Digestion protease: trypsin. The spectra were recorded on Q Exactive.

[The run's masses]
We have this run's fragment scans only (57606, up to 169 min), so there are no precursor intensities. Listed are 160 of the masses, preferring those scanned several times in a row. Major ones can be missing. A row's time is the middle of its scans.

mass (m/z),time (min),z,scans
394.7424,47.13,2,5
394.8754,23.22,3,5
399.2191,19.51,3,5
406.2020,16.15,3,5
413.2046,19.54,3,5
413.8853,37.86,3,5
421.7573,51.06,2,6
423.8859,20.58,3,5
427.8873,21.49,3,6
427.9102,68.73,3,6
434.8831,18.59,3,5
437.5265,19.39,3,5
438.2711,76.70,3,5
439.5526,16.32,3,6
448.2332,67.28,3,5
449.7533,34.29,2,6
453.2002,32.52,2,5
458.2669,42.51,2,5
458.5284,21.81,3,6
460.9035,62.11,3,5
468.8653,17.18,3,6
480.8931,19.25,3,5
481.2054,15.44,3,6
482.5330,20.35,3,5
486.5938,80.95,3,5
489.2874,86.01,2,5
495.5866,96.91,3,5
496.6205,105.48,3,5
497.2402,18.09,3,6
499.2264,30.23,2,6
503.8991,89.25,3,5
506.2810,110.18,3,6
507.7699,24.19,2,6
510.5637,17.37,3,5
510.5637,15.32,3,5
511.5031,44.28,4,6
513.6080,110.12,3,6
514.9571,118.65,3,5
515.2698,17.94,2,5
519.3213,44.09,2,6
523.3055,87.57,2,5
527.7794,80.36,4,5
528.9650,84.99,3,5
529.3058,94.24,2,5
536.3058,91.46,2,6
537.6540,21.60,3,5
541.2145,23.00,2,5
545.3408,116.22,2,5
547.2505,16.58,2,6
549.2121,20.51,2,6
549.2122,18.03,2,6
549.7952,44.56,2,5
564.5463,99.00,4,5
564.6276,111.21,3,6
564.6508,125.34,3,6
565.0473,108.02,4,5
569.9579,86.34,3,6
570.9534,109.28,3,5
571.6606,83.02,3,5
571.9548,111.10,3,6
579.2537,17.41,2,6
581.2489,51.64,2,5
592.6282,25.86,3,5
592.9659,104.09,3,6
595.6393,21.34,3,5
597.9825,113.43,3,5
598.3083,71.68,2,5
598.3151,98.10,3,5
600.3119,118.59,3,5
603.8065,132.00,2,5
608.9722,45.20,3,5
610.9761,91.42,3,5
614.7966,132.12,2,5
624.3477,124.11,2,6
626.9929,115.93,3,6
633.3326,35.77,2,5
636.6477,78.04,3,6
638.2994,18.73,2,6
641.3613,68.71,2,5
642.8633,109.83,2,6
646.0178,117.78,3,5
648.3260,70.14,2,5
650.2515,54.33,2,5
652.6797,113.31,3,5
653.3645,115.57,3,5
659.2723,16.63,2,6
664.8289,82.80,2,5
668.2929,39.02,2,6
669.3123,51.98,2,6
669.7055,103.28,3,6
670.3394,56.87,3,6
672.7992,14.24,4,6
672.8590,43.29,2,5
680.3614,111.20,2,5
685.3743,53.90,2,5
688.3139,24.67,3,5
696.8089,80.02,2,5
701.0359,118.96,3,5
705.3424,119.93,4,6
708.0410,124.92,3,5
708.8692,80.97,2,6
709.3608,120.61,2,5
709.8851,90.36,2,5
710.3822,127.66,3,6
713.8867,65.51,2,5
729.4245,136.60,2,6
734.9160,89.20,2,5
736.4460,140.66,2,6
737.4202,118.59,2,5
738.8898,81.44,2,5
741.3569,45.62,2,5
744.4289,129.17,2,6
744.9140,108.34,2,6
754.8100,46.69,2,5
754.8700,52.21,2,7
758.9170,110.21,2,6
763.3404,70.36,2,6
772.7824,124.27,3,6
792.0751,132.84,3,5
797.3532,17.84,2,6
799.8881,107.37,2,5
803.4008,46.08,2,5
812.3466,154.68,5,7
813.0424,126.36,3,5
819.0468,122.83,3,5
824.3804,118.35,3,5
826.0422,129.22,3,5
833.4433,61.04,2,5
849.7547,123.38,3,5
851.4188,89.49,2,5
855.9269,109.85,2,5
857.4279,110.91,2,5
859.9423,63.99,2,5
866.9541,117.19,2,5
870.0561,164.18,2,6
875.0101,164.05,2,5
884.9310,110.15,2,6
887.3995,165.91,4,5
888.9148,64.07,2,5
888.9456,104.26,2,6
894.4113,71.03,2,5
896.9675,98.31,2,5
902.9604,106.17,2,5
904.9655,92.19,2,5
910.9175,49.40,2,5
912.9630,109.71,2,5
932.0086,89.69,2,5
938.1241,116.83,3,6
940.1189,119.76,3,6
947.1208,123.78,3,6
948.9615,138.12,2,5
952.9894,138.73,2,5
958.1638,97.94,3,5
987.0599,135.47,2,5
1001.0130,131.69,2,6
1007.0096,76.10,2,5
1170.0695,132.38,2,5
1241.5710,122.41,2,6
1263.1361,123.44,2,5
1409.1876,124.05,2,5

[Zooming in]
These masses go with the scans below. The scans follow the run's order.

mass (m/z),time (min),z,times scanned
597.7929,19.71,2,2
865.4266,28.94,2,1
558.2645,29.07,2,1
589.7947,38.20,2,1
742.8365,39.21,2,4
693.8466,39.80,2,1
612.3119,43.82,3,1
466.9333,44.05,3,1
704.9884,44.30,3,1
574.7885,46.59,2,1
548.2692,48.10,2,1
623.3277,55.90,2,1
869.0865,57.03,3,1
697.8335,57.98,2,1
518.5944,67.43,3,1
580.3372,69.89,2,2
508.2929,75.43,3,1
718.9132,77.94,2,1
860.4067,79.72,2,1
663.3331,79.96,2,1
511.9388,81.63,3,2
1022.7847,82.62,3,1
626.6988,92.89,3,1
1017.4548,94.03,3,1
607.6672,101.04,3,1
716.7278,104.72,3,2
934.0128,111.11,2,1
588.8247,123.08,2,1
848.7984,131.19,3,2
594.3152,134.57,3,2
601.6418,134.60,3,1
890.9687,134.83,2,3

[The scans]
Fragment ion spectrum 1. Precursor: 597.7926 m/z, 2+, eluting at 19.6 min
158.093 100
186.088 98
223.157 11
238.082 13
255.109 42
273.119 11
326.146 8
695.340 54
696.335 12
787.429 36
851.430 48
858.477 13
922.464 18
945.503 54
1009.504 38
Ions assigned: 695.34 -> y_6+, 851.43 -> y_8+ +GV, 922.46 -> y_9+ +A, 1009.50 -> y_10+ +S, 186.09 -> b_2+ +NA, 273.12 -> b_3+ +S, 787.43 -> y_8-CH4SO+, 945.50 -> y_10-CH4SO+, 255.11 -> b_3-H2O+, 326.15 -> b_4-H2O+, 696.34 -> b_8-NH3+, 158.09 -> a_2+
Peptide call: NASAGVVNM[Oxidation]TSK (very likely)

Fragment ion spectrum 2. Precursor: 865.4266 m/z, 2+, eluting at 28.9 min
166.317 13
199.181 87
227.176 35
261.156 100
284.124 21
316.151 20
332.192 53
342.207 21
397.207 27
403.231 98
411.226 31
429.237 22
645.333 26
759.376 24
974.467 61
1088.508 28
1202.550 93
Ions assigned: 261.16 -> y_3+ +GGK, 332.19 -> y_4+ +A, 403.23 -> y_5+ +A, 645.33 -> y_7+ +NQ, 759.38 -> y_8+ +N, 974.47 -> y_10+ +SQ, 1088.51 -> y_11+ +N, 1202.55 -> y_12+ +N, 227.18 -> b_2+ +II, 342.21 -> b_3+ +D, 429.24 -> b_4+ +S, 411.23 -> b_4-H2O+, 199.18 -> a_2+, 316.15 -> int(IDS)
Peptide call: IIDSVNNSQNNQAAGGK (near certain)

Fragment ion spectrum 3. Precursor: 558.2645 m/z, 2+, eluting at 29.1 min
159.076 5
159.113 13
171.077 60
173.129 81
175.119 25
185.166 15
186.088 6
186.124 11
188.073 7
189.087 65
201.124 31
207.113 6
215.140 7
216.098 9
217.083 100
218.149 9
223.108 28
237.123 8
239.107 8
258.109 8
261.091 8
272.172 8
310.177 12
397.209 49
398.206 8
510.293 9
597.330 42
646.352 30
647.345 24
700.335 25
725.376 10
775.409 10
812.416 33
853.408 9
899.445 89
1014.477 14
Ions assigned: 310.18 -> y_2+ +YK, 397.21 -> y_3+ +S, 510.29 -> y_4+ +L, 597.33 -> y_5+ +S, 812.42 -> y_7+ +SQ, 899.45 -> y_8+ +S, 1014.48 -> y_9+ +D, 217.08 -> b_2+ +TD, 189.09 -> a_2+, 173.13 -> int(SL-CO), 201.12 -> int(SL), 216.10 -> int(SQ)
Peptide call: TDSSQSLSYK (near certain)

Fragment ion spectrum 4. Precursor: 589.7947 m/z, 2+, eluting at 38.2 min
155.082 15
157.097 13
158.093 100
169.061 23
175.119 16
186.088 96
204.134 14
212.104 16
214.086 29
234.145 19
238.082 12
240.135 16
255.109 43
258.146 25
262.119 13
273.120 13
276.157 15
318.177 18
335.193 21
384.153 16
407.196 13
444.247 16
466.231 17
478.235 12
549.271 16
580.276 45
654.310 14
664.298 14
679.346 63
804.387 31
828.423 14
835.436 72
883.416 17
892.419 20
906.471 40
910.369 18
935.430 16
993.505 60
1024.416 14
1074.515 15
Compared with scan 1, the neutral mass is about 16.00 Da lighter. Shared peaks include that scan's b_2+ and b_3+. Moved by the same mass: scan 1's y_6+ to 679.35, y_8+ to 835.44, y_9+ to 906.47, y_10+ to 993.51.
Ions assigned: 234.15 -> y_2+ +SK, 335.19 -> y_3+ +T, 466.23 -> y_4+ +M, 580.28 -> y_5+ +N, 679.35 -> y_6+ +V, 835.44 -> y_8+ +GV, 906.47 -> y_9+ +A, 993.51 -> y_10+ +S, 186.09 -> b_2+ +NA, 273.12 -> b_3+ +S, 169.06 -> b_2-NH3+, 255.11 -> b_3-H2O+, 384.15 -> b_5-NH3+, 158.09 -> a_2+, 157.10 -> int(GV)
Peptide call: NASAGVVNMTSK (near certain)

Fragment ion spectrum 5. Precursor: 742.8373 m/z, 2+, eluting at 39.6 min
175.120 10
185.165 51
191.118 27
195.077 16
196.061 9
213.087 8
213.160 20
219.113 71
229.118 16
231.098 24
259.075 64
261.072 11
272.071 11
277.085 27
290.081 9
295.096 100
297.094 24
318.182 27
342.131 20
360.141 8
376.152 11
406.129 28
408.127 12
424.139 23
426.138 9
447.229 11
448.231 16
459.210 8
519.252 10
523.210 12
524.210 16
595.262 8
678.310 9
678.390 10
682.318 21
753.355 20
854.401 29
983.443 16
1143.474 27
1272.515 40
Ions assigned: 175.12 -> y_1+ +R, 519.25 -> y_4+ +NTE, 682.32 -> y_5+ +Y, 753.36 -> y_6+ +A, 854.40 -> y_7+ +T, 983.44 -> y_8+ +E, 1143.47 -> y_9+ +C[Carbamidomethyl], 1272.52 -> y_10+ +E, 213.16 -> b_2+ +VI, 185.17 -> a_2+
Peptide call: VIEC[Carbamidomethyl]ETAYNTER (near certain)

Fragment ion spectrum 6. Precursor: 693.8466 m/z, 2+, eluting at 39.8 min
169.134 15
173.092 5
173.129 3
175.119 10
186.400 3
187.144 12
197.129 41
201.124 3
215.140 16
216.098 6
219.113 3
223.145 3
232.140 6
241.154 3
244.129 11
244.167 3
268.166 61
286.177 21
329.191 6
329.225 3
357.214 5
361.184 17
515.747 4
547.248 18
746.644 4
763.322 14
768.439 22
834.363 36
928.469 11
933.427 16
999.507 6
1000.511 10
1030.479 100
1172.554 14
Ions assigned: 175.12 -> y_1+ +R, 232.14 -> y_2+ +G, 361.18 -> y_3+ +E, 547.25 -> y_5+ +AD, 763.32 -> y_7+ +TD, 834.36 -> y_8+ +A, 933.43 -> y_9+ +V, 1030.48 -> y_10+ +P, 515.75 -> y_10++, 1172.55 -> y_12+ +AA, 215.14 -> b_2+ +IT, 286.18 -> b_3+ +A, 357.21 -> b_4+ +A, 197.13 -> b_2-H2O+, 268.17 -> b_3-H2O+, 187.14 -> a_2+, 173.09 -> int(TA), 244.13 -> int(TAA)
Peptide call: ITAAPVATDADEGR (near certain)

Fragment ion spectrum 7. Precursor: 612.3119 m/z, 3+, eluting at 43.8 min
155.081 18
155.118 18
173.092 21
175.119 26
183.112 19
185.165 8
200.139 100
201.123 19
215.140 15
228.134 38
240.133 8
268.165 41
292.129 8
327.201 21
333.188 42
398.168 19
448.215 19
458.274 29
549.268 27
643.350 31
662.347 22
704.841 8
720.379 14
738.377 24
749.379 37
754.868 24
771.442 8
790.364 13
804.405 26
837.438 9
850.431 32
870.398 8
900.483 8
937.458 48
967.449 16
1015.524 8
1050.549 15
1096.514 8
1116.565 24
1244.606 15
Ions assigned: 175.12 -> y_1+ +R, 458.27 -> y_4+ +PVS, 643.35 -> y_6+ +GQ, 771.44 -> y_7+ +K, 900.48 -> y_8+ +E, 1015.52 -> y_9+ +D, 1116.57 -> y_10+ +T, 1244.61 -> y_11+ +Q, 754.87 -> y_13++ +TY, 804.41 -> y_14++ +V, 228.13 -> b_2+ +NL, 327.20 -> b_3+ +V, 200.14 -> a_2+, 183.11 -> int(VT-H2O), 201.12 -> int(VT), 292.13 -> int(YQ)
Peptide call: NLVTYQTDEKGQPVSR (near certain)

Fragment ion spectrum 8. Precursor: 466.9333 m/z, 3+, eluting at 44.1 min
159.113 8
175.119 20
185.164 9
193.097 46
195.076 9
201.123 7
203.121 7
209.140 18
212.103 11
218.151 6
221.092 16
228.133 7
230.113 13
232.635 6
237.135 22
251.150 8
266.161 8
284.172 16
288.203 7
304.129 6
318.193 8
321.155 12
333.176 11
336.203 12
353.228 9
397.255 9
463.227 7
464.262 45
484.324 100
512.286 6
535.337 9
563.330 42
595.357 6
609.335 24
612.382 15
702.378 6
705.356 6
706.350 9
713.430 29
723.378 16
Ions assigned: 284.17 -> y_2+ +HK, 397.26 -> y_3+ +L, 512.29 -> y_4+ +D, 609.34 -> y_5+ +P, 723.38 -> y_6+ +N, 237.14 -> b_2+ +HV, 336.20 -> b_3+ +V, 464.26 -> b_4+ +Q, 232.64 -> b_4++, 563.33 -> b_5+ +V, 266.16 -> y_2-H2O+, 706.35 -> y_6-NH3+, 318.19 -> b_3-H2O+, 209.14 -> a_2+, 535.34 -> a_5+, 463.23 -> int(PDLH)
Peptide call: HVVQVINPDLHK (near certain)

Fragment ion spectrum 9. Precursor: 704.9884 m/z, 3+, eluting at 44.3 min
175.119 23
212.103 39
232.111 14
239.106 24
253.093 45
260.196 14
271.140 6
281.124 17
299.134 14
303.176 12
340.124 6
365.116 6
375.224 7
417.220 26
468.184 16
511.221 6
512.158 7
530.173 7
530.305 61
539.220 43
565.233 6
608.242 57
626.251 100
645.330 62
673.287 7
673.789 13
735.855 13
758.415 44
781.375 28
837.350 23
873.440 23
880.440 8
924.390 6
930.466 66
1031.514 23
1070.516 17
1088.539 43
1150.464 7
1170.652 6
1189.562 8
Ions assigned: 175.12 -> y_1+ +R, 303.18 -> y_2+ +Q, 417.22 -> y_3+ +N, 530.31 -> y_4+ +L, 645.33 -> y_5+ +D, 758.42 -> y_6+ +L, 873.44 -> y_7+ +D, 930.47 -> y_8+ +G, 1031.51 -> y_9+ +T, 1088.54 -> y_10+ +G, 253.09 -> b_2+ +HD, 340.12 -> b_3+ +S, 468.18 -> b_4+ +Q, 539.22 -> b_5+ +A, 626.25 -> b_6+ +S, 837.35 -> b_8+ +PN, 924.39 -> b_9+ +S, 1070.52 -> y_10-H2O+, 608.24 -> b_6-H2O+, 212.10 -> int(PN), 281.12 -> int(SPN-H2O), 299.13 -> int(SPN)
Peptide call: HDSQASPNSTGTGDLDLNQR (near certain)

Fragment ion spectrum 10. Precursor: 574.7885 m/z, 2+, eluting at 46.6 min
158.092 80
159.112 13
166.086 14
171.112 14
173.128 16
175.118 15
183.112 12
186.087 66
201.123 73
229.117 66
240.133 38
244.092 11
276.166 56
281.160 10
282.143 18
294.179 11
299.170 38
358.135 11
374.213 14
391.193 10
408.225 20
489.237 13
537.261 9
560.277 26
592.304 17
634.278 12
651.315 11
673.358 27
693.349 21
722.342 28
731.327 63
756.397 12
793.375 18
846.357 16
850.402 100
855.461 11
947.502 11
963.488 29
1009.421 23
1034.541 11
Ions assigned: 175.12 -> y_1+ +R, 374.21 -> y_3+ +AQ, 489.24 -> y_4+ +D, 560.28 -> y_5+ +A, 673.36 -> y_6+ +L, 229.12 -> b_2+ +VE, 158.09 -> y_1-NH3+, 756.40 -> y_7-CH4SO+, 855.46 -> y_8-CH4SO+, 201.12 -> a_2+
Peptide call: VEVM[Oxidation]LADAQR selected as M+1 (very likely)

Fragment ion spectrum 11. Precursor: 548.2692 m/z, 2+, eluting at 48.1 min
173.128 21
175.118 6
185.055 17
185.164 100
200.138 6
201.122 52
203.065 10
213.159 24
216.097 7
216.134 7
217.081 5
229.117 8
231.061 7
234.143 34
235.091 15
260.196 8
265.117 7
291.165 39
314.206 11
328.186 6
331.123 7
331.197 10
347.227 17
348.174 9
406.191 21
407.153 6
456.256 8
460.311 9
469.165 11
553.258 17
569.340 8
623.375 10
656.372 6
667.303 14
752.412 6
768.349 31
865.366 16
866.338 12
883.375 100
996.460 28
Ions assigned: 234.14 -> y_2+ +SK, 291.17 -> y_3+ +G, 406.19 -> y_4+ +D, 553.26 -> y_5+ +F, 667.30 -> y_6+ +N, 768.35 -> y_7+ +T, 883.38 -> y_8+ +D, 996.46 -> y_9+ +L, 213.16 -> b_2+ +VL, 328.19 -> b_3+ +D, 216.13 -> y_2-H2O+, 865.37 -> y_8-H2O+, 185.16 -> a_2+, 201.12 -> int(LD-CO), 216.10 -> int(TN), 217.08 -> int(DT), 229.12 -> int(LD), 331.12 -> int(DTN), 407.15 -> int(FDGS)
Peptide call: VLDTNFDGSK (near certain)

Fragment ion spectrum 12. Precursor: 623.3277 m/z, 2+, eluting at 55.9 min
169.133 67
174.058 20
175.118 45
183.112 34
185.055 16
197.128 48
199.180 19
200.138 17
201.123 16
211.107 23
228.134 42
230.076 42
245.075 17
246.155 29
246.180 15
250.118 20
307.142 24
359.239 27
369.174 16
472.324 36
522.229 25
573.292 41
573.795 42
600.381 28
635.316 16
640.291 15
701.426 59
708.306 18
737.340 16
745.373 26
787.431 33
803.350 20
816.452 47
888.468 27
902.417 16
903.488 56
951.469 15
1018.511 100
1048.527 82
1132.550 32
Ions assigned: 175.12 -> y_1+ +R, 246.16 -> y_2+ +A, 359.24 -> y_3+ +L, 472.32 -> y_4+ +L, 600.38 -> y_5+ +Q, 701.43 -> y_6+ +T, 816.45 -> y_7+ +D, 903.49 -> y_8+ +S, 1018.51 -> y_9+ +D, 1132.55 -> y_10+ +N, 228.13 -> b_2+ +LN, 211.11 -> b_2-NH3+, 200.14 -> a_2+, 230.08 -> int(ND)
Peptide call: LNDSDTQLLAR (near certain)

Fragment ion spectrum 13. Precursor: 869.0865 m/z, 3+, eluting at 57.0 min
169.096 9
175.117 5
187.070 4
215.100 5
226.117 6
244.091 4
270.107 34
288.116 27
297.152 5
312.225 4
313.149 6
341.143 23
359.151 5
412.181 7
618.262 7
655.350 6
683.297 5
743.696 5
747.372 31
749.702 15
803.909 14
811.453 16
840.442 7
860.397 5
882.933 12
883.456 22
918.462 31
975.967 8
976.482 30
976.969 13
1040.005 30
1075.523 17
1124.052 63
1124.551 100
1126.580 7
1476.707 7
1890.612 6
Ions assigned: 175.12 -> y_1+ +R, 655.35 -> y_7+, 811.45 -> y_8+ +R, 747.37 -> y_15++, 803.91 -> y_16++ +L, 882.93 -> y_18++ +SA, 918.46 -> y_19++ +A, 1040.01 -> y_22++ +GAD, 1075.52 -> y_23++ +A, 1124.05 -> y_24++ +P, 187.07 -> b_2+ +AD, 288.12 -> b_3+ +T, 359.15 -> b_4+ +A, 975.97 -> b_21++, 1476.71 -> y_15-NH3+, 270.11 -> b_3-H2O+, 341.14 -> b_4-H2O+, 169.10 -> int(AP), 215.10 -> int(VD), 226.12 -> int(PAG), 244.09 -> int(EN), 297.15 -> int(APAG), 412.18 -> int(PAGAD), 1124.55 -> y_24++ iso1
Peptide call: ADTAPAGADASALPGENAVDRPSAAGPR (very likely)

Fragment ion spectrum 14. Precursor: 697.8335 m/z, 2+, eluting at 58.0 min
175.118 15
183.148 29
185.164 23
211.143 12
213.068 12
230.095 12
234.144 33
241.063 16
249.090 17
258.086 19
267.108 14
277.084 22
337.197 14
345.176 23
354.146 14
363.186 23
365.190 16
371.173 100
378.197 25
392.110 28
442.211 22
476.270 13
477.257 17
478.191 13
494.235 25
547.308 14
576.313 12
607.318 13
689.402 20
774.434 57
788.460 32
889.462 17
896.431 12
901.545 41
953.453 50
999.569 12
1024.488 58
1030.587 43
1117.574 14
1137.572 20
Ions assigned: 234.14 -> y_2+ +SK, 363.19 -> y_3+ +E, 476.27 -> y_4+ +I, 547.31 -> y_5+ +A, 896.43 -> y_8+ +GYE, 953.45 -> y_9+ +G, 1024.49 -> y_10+ +A, 1137.57 -> y_11+ +I, 371.17 -> b_3+ +C[Carbamidomethyl]PI, 442.21 -> b_4+ +A, 345.18 -> y_3-H2O+, 230.10 -> a_2+, 183.15 -> int(PI-CO), 211.14 -> int(PI)
Peptide call: C[Carbamidomethyl]PIAGGYEAIESK (near certain)

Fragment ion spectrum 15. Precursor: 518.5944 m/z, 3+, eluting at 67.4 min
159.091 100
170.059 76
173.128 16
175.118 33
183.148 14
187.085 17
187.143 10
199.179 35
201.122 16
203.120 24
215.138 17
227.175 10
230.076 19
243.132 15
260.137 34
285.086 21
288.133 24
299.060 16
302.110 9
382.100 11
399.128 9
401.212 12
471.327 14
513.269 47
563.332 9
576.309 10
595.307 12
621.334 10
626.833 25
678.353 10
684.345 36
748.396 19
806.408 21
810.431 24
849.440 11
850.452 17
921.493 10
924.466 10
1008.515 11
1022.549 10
Ions assigned: 175.12 -> y_1+ +R, 401.21 -> y_3+ +PE, 513.27 -> y_8++, 626.83 -> y_10++ +NL, 684.35 -> y_11++ +D, 302.11 -> b_2+ +WD, 399.13 -> b_3-NH3+, 159.09 -> imm. W
Peptide call: WDNLPLEERPER (very likely)

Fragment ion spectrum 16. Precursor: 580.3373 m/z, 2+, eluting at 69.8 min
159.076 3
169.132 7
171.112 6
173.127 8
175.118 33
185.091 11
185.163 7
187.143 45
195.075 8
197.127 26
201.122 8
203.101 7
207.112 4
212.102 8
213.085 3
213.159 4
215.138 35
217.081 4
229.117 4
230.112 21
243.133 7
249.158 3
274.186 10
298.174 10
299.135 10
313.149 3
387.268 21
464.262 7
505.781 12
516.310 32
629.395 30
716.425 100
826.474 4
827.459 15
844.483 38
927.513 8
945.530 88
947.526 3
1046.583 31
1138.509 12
Ions assigned: 175.12 -> y_1+ +R, 274.19 -> y_2+ +V, 387.27 -> y_3+ +L, 516.31 -> y_4+ +E, 629.40 -> y_5+ +L, 716.43 -> y_6+ +S, 844.48 -> y_7+ +Q, 945.53 -> y_8+ +T, 1046.58 -> y_9+ +T, 215.14 -> b_2+ +IT, 826.47 -> y_7-H2O+, 827.46 -> y_7-NH3+, 927.51 -> y_8-H2O+, 464.26 -> y_8-H2O++, 197.13 -> b_2-H2O+, 298.17 -> b_3-H2O+, 187.14 -> a_2+, 173.13 -> int(SL-CO), 185.09 -> int(TT-H2O), 185.16 -> int(LV-CO), 201.12 -> int(SL), 203.10 -> int(TT), 212.10 -> int(TQ-H2O), 213.16 -> int(LV), 230.11 -> int(TQ), 243.13 -> int(LE)
Peptide call: ITTQSLELVR (near certain)

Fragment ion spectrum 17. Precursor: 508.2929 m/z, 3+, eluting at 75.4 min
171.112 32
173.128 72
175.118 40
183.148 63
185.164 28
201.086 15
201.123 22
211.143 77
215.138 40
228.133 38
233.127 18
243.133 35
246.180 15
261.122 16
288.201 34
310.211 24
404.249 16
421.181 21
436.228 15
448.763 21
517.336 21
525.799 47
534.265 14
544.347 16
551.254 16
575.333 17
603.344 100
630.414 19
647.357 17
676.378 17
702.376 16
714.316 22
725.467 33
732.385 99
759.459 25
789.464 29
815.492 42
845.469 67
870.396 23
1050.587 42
Ions assigned: 246.18 -> y_2+ +VK, 404.25 -> y_4+ +GT, 517.34 -> y_5+ +I, 630.41 -> y_6+ +I, 759.46 -> y_7+ +E, 448.76 -> y_8++ +H, 1050.59 -> y_10+ +PG, 525.80 -> y_10++, 575.33 -> y_11++ +V, 261.12 -> b_2+ +YP, 233.13 -> a_2+
Peptide call: YPLVPGHEIIGTVK (near certain)

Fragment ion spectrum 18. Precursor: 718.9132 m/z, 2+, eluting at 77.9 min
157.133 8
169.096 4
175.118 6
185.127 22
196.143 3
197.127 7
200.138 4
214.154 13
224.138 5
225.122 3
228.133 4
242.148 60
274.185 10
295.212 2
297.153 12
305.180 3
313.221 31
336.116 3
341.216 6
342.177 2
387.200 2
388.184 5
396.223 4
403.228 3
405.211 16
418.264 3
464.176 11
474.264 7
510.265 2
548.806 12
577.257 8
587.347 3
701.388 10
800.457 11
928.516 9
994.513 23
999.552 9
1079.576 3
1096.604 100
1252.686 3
Ions assigned: 175.12 -> y_1+ +R, 274.19 -> y_2+ +V, 403.23 -> y_3+ +E, 474.26 -> y_4+ +A, 587.35 -> y_5+ +I, 701.39 -> y_6+ +N, 800.46 -> y_7+ +V, 928.52 -> y_8+ +Q, 999.55 -> y_9+ +A, 1096.60 -> y_10+ +P, 548.81 -> y_10++, 1252.69 -> y_12+ +GV, 185.13 -> b_2+ +LA, 242.15 -> b_3+ +G, 341.22 -> b_4+ +V, 1079.58 -> y_10-NH3+, 224.14 -> b_3-H2O+, 157.13 -> a_2+, 214.15 -> a_3+, 313.22 -> a_4+, 169.10 -> int(PA), 197.13 -> int(VP), 200.14 -> int(QV-CO), 228.13 -> int(QV), 297.15 -> int(PAQ), 342.18 -> int(QVN), 396.22 -> int(VPAQ), 510.27 -> int(PAQVN)
Peptide call: LAGVPAQVNIAEVR (near certain)

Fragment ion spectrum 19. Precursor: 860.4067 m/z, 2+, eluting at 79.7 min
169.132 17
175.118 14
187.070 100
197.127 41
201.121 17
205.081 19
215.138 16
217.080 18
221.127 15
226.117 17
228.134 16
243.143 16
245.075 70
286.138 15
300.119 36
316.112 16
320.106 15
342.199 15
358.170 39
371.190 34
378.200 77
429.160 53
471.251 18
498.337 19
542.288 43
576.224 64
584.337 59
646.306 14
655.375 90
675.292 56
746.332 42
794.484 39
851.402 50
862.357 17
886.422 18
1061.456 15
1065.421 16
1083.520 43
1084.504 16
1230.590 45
Ions assigned: 205.08 -> y_2+ +EG, 320.11 -> y_3+ +D, 1065.42 -> y_10+, 243.14 -> b_2+ +NK, 358.17 -> b_3+ +D, 471.25 -> b_4+ +I, 584.34 -> b_5+ +L, 655.38 -> b_6+ +A, 1083.52 -> b_10+, 1230.59 -> b_11+ +F, 187.07 -> y_2-H2O+, 226.12 -> b_2-NH3+, 851.40 -> precursor-H2O++, 286.14 -> int(VAD), 300.12 -> int(PSD), 316.11 -> int(ADE), 342.20 -> int(DIL), 429.16 -> int(PSDE), 576.22 -> int(PSDEF), 675.29 -> int(PSDEFV)
Peptide call: NKDILAPSDEFVADEG (near certain)

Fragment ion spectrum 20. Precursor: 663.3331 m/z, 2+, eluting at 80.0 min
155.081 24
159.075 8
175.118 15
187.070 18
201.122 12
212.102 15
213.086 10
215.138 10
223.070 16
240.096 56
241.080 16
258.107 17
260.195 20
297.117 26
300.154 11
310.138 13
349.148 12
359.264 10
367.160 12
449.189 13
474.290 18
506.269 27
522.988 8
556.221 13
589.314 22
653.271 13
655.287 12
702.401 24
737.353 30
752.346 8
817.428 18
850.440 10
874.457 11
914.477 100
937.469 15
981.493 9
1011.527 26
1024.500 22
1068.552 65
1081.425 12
Ions assigned: 260.20 -> y_2+ +LK, 359.26 -> y_3+ +V, 474.29 -> y_4+ +D, 589.31 -> y_5+ +D, 702.40 -> y_6+ +I, 817.43 -> y_7+ +D, 914.48 -> y_8+ +P, 1011.53 -> y_9+ +P, 506.27 -> y_9++, 1068.55 -> y_10+ +G, 258.11 -> b_2+ +EQ, 240.10 -> b_2-H2O+, 241.08 -> b_2-NH3+, 297.12 -> b_3-H2O+, 155.08 -> int(GP), 213.09 -> int(PD), 310.14 -> int(PPD), 367.16 -> int(GPPD), 556.22 -> int(PDIDD), 653.27 -> int(PPDIDD), 655.29 -> int(PDIDDV)
Peptide call: EQGPPDIDDVLK (near certain)

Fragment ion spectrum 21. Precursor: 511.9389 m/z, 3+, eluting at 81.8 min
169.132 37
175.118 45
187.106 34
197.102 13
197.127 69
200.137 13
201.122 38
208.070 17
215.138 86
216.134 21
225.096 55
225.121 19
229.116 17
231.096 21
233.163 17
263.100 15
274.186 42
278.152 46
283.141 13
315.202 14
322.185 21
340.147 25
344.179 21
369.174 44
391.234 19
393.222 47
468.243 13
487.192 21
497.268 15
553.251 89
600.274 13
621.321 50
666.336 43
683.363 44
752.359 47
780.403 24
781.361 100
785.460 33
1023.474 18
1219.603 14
Ions assigned: 315.20 -> y_3+ +PAK, 785.46 -> y_7+, 225.10 -> b_2+ +SH, 487.19 -> b_4+ +FD, 600.27 -> b_5+ +L, 200.14 -> y_2-H2O+, 201.12 -> y_2-NH3+, 197.10 -> a_2+
Peptide call: SHFDLFSNLRPAK selected as M+2 (very likely)

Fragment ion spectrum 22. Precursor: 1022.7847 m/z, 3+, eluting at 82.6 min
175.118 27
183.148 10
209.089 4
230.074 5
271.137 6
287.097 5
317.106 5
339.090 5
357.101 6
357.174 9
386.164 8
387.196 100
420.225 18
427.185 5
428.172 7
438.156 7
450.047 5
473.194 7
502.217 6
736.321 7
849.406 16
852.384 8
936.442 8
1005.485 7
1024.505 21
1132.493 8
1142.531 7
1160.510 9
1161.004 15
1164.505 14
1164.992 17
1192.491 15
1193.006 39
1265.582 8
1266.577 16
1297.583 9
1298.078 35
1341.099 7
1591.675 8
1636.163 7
Ions assigned: 175.12 -> y_1+ +R, 387.20 -> y_3+ +PD, 502.22 -> y_4+ +D, 736.32 -> y_6+ +AY, 849.41 -> y_7+ +L, 1192.49 -> y_20++, 1297.58 -> y_22++ +PI, 1341.10 -> y_23++ +S, 271.14 -> b_3+ +VGN, 386.16 -> b_4+ +D, 473.19 -> b_5+ +S, 1160.51 -> y_20-CH4SO++, 1265.58 -> y_22-CH4SO++, 1193.01 -> b_22-NH3++, 230.07 -> int(ND), 287.10 -> int(GND), 317.11 -> int(NDS), 1161.00 -> y_20-CH4SO++ iso1
Peptide call: VGNDSPIGPANQYYHAEM[Oxidation]EQLAYDPDR (very likely)

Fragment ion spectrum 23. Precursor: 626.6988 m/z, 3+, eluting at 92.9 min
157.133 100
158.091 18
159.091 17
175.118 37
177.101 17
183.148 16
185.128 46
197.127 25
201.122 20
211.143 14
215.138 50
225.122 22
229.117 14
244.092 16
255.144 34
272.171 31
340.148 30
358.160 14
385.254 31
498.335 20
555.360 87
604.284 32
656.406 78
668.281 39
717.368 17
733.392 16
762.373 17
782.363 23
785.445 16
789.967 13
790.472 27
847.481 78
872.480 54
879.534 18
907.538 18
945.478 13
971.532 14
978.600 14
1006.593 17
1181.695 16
Ions assigned: 175.12 -> y_1+ +R, 272.17 -> y_2+ +P, 385.25 -> y_3+ +L, 498.34 -> y_4+ +I, 555.36 -> y_5+ +G, 656.41 -> y_6+ +T, 785.45 -> y_7+ +E, 872.48 -> y_8+ +S, 1181.70 -> y_11+ +PIV, 789.97 -> y_14++ +QIR, 847.48 -> y_15++ +D, 185.13 -> b_2+ +AL, 907.54 -> b_8+, 1006.59 -> b_9+ +V, 158.09 -> y_1-NH3+, 255.14 -> y_2-NH3+, 157.13 -> a_2+, 879.53 -> a_8+, 978.60 -> a_9+, 183.15 -> int(PI-CO), 201.12 -> int(LD-CO), 211.14 -> int(PI), 229.12 -> int(LD), 244.09 -> int(DQ)
Peptide call: ALDQIRPIVSETGILPR (near certain)

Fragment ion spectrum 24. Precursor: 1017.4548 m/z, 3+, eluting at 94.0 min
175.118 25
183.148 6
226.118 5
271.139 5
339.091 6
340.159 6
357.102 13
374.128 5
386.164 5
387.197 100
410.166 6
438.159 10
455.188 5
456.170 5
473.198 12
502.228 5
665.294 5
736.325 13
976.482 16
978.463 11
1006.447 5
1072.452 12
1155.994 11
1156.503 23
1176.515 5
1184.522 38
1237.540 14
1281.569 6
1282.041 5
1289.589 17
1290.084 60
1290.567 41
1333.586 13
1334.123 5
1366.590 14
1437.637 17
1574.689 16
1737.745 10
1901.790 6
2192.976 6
Compared with scan 22, this peptide measures about 15.99 Da lighter. Shared peaks include scan 22's b_3+, b_4+, b_5+, y_1+, y_3+, y_4+ and y_6+. Moved by the same mass, divided by the ion's charge: that scan's y_20++ to 1184.52, y_22++ to 1289.59.
Ions assigned: 175.12 -> y_1+ +R, 387.20 -> y_3+ +PD, 502.23 -> y_4+ +D, 665.29 -> y_5+ +Y, 736.33 -> y_6+ +A, 1237.54 -> y_10+, 1366.59 -> y_11+ +E, 1437.64 -> y_12+ +A, 1574.69 -> y_13+ +H, 1737.75 -> y_14+ +Y, 1155.99 -> y_19++, 1184.52 -> y_20++ +G, 1289.59 -> y_22++ +PI, 271.14 -> b_3+ +VGN, 386.16 -> b_4+ +D, 473.20 -> b_5+ +S, 1006.45 -> y_16-NH3++, 455.19 -> b_5-H2O+, 456.17 -> b_5-NH3+, 226.12 -> int(GPA), 340.16 -> int(GPAN), 374.13 -> int(GNDS), 1156.50 -> y_19++ iso1
Peptide call: VGNDSPIGPANQYYHAEMEQLAYDPDR (near certain)

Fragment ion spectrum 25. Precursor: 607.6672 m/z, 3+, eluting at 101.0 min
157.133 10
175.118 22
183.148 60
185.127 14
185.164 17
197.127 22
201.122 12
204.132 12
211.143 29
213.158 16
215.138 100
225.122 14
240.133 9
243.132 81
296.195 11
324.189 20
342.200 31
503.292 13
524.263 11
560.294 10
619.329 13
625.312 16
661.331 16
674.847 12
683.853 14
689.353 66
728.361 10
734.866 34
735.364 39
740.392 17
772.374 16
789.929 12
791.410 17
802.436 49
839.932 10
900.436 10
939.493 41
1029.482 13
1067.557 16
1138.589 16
Ions assigned: 175.12 -> y_1+ +R, 503.29 -> y_4+ +NTI, 689.35 -> y_6+ +GE, 802.44 -> y_7+ +L, 939.49 -> y_8+ +H, 1067.56 -> y_9+ +Q, 1138.59 -> y_10+ +A, 619.33 -> y_11++ +V, 683.85 -> y_12++ +E, 740.39 -> y_13++ +L, 789.93 -> y_14++ +V, 243.13 -> b_2+ +EL, 342.20 -> b_3+ +V, 674.85 -> y_12-H2O++, 225.12 -> b_2-H2O+, 324.19 -> b_3-H2O+, 215.14 -> a_2+, 185.16 -> int(LV-CO), 213.16 -> int(LV)
Peptide call: ELVLEVAQHLGENTIR (near certain)

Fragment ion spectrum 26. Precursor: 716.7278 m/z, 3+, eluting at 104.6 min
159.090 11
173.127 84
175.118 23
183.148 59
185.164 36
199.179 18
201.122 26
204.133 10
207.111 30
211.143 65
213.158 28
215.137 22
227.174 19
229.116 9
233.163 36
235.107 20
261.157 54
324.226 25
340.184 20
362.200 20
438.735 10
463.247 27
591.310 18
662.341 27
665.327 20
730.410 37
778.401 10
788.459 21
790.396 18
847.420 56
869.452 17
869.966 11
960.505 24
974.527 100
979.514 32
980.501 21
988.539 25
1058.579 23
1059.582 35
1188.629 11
Ions assigned: 204.13 -> y_2+ +GK, 362.20 -> y_4+ +GT, 463.25 -> y_5+ +T, 591.31 -> y_6+ +Q, 662.34 -> y_7+ +A, 790.40 -> y_8+ +Q, 847.42 -> y_9+ +G, 960.51 -> y_10+ +L, 869.45 -> y_17++, 974.53 -> y_19++ +PL, 201.12 -> b_2+ +SI, 173.13 -> a_2+, 324.23 -> int(IPL)
Peptide call: SIPLLLEGHDLLGQAQTGTGK (near certain)

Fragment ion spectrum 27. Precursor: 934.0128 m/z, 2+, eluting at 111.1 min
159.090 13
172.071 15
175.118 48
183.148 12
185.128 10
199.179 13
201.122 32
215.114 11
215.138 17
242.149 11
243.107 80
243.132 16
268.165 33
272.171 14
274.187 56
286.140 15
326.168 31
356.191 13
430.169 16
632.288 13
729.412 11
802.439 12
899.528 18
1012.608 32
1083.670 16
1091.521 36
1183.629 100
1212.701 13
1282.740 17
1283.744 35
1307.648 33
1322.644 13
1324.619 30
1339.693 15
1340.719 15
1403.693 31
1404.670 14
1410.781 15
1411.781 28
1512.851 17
Ions assigned: 175.12 -> y_1+ +R, 274.19 -> y_2+ +V, 899.53 -> y_8+, 1012.61 -> y_9+ +L, 1282.74 -> y_12+ +AQA, 172.07 -> b_2+ +NG, 243.11 -> b_3+ +A, 356.19 -> b_4+ +I, 215.11 -> a_3+, 242.15 -> int(GAI)
Peptide call: NGAITQAQALGLQVLDVR (very likely)

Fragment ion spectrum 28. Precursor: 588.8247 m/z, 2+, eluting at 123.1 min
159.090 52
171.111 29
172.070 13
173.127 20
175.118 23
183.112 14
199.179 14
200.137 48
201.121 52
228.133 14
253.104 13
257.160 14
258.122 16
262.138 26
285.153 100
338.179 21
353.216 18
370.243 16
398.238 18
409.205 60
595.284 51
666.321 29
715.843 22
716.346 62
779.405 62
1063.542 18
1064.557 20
Ions assigned: 262.14 -> y_2+ +DK, 409.21 -> y_3+ +F, 595.28 -> y_4+ +W, 666.32 -> y_5+ +A, 779.41 -> y_6+ +L, 1063.54 -> y_9+ +GNI, 171.11 -> b_2+ +IG, 285.15 -> b_3+ +N, 398.24 -> b_4+ +I, 257.16 -> a_3+, 370.24 -> a_4+, 172.07 -> int(GN), 200.14 -> int(NI-CO), 228.13 -> int(NI), 258.12 -> int(AW), 159.09 -> imm. W
Peptide call: IGNILAWFDK (near certain)

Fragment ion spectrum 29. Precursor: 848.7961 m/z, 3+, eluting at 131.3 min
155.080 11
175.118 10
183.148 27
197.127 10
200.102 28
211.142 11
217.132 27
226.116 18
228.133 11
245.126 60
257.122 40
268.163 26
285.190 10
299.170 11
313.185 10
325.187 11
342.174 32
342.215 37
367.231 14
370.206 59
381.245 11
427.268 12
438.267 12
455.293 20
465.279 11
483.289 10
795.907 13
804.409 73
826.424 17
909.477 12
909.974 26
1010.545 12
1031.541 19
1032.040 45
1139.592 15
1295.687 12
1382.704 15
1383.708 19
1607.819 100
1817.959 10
Ions assigned: 175.12 -> y_1+ +R, 826.42 -> y_6+, 1010.55 -> y_8+ +AI, 1139.59 -> y_9+ +E, 1295.69 -> y_11+ +GV, 1382.70 -> y_12+ +S, 1607.82 -> y_14+ +PQ, 804.41 -> y_14++, 1817.96 -> y_16+ +PI, 909.48 -> y_16++, 1031.54 -> y_18++ +PF, 200.10 -> b_3+ +GAA, 313.19 -> b_4+ +I, 370.21 -> b_5+ +G, 483.29 -> b_6+ +I, 465.28 -> b_6-H2O+, 285.19 -> a_4+, 455.29 -> a_6+, 183.15 -> int(IP-CO), 211.14 -> int(IP), 217.13 -> int(PF-CO), 226.12 -> int(PQ), 245.13 -> int(PF), 268.16 -> int(GIP), 381.25 -> int(IGIP), 1032.04 -> y_18++ iso1, 1383.71 -> y_12+ iso1
Peptide call: GAAIGIPFPIPQSGVEAIWNHTLR (near certain)

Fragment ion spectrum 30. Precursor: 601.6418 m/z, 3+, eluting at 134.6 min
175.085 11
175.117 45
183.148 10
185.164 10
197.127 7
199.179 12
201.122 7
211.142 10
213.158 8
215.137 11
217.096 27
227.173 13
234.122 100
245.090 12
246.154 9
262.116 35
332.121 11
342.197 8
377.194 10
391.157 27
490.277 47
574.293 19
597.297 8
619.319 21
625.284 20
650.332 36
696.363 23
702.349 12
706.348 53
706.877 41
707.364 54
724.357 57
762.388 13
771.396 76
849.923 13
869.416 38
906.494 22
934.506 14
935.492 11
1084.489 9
Ions assigned: none
Peptide call: unassigned

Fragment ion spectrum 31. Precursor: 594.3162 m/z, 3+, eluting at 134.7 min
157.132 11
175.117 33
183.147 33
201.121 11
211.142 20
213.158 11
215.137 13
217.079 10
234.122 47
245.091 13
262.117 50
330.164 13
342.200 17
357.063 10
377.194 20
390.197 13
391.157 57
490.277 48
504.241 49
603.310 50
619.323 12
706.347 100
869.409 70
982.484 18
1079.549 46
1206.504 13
Ions assigned: 175.12 -> y_1+ +R, 377.19 -> y_3+ +MA, 490.28 -> y_4+ +L, 619.32 -> y_5+ +E, 706.35 -> y_6+ +S, 869.41 -> y_7+ +Y, 982.48 -> y_8+ +L, 1079.55 -> y_9+ +P, 262.12 -> b_2+ +NF, 391.16 -> b_3+ +E, 504.24 -> b_4+ +I, 603.31 -> b_5+ +V, 245.09 -> b_2-NH3+, 234.12 -> a_2+, 183.15 -> int(PL-CO), 211.14 -> int(PL), 213.16 -> int(IV), 217.08 -> int(SE), 330.16 -> int(SEL), 342.20 -> int(EIV), 390.20 -> int(FEI)
Peptide call: NFEIVVPLYSELMAR (near certain)

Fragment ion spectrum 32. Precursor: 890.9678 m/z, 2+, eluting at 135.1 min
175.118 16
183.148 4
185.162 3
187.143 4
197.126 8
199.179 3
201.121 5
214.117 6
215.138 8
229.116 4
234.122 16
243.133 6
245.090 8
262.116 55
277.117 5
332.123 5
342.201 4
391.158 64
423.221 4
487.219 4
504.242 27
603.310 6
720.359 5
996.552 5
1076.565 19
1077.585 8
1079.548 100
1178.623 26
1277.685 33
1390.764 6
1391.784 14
Same neutral mass as scan 31, at another charge and at about the same time. The peaks in common include scan 31's b_2+, b_3+, b_4+, b_5+, y_1+ and y_9+.
Ions assigned: 175.12 -> y_1+ +R, 1079.55 -> y_9+, 1178.62 -> y_10+ +V, 1277.69 -> y_11+ +V, 1390.76 -> y_12+ +I, 262.12 -> b_2+ +NF, 391.16 -> b_3+ +E, 504.24 -> b_4+ +I, 603.31 -> b_5+ +V, 245.09 -> b_2-NH3+, 487.22 -> b_4-NH3+, 234.12 -> a_2+, 197.13 -> int(VP), 215.14 -> int(EI-CO), 243.13 -> int(EI), 277.12 -> int(FE), 342.20 -> int(EIV)
Peptide call: NFEIVVPLYSELMAR (very likely)

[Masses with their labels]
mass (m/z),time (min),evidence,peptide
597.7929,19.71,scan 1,NASAGVVNM[Oxidation]TSK
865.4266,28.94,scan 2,IIDSVNNSQNNQAAGGK
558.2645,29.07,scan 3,TDSSQSLSYK
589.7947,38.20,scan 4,NASAGVVNMTSK
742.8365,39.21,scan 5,VIEC[Carbamidomethyl]ETAYNTER
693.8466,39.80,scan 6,ITAAPVATDADEGR
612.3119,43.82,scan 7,NLVTYQTDEKGQPVSR
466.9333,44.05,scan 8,HVVQVINPDLHK
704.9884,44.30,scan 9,HDSQASPNSTGTGDLDLNQR
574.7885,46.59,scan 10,VEVM[Oxidation]LADAQR selected as M+1
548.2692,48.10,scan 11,VLDTNFDGSK
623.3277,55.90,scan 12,LNDSDTQLLAR
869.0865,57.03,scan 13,ADTAPAGADASALPGENAVDRPSAAGPR
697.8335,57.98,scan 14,C[Carbamidomethyl]PIAGGYEAIESK
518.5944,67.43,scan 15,WDNLPLEERPER
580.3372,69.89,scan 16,ITTQSLELVR
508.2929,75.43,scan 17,YPLVPGHEIIGTVK
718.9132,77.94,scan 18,LAGVPAQVNIAEVR
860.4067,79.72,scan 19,NKDILAPSDEFVADEG
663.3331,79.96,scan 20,EQGPPDIDDVLK
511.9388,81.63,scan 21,SHFDLFSNLRPAK selected as M+2
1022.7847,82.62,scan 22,VGNDSPIGPANQYYHAEM[Oxidation]EQLAYDPDR
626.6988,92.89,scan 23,ALDQIRPIVSETGILPR
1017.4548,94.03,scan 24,VGNDSPIGPANQYYHAEMEQLAYDPDR
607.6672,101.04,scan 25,ELVLEVAQHLGENTIR
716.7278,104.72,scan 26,SIPLLLEGHDLLGQAQTGTGK
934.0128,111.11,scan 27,NGAITQAQALGLQVLDVR
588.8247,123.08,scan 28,IGNILAWFDK
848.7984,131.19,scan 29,GAAIGIPFPIPQSGVEAIWNHTLR
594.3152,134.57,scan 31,NFEIVVPLYSELMAR
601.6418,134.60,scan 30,unknown
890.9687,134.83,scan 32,NFEIVVPLYSELMAR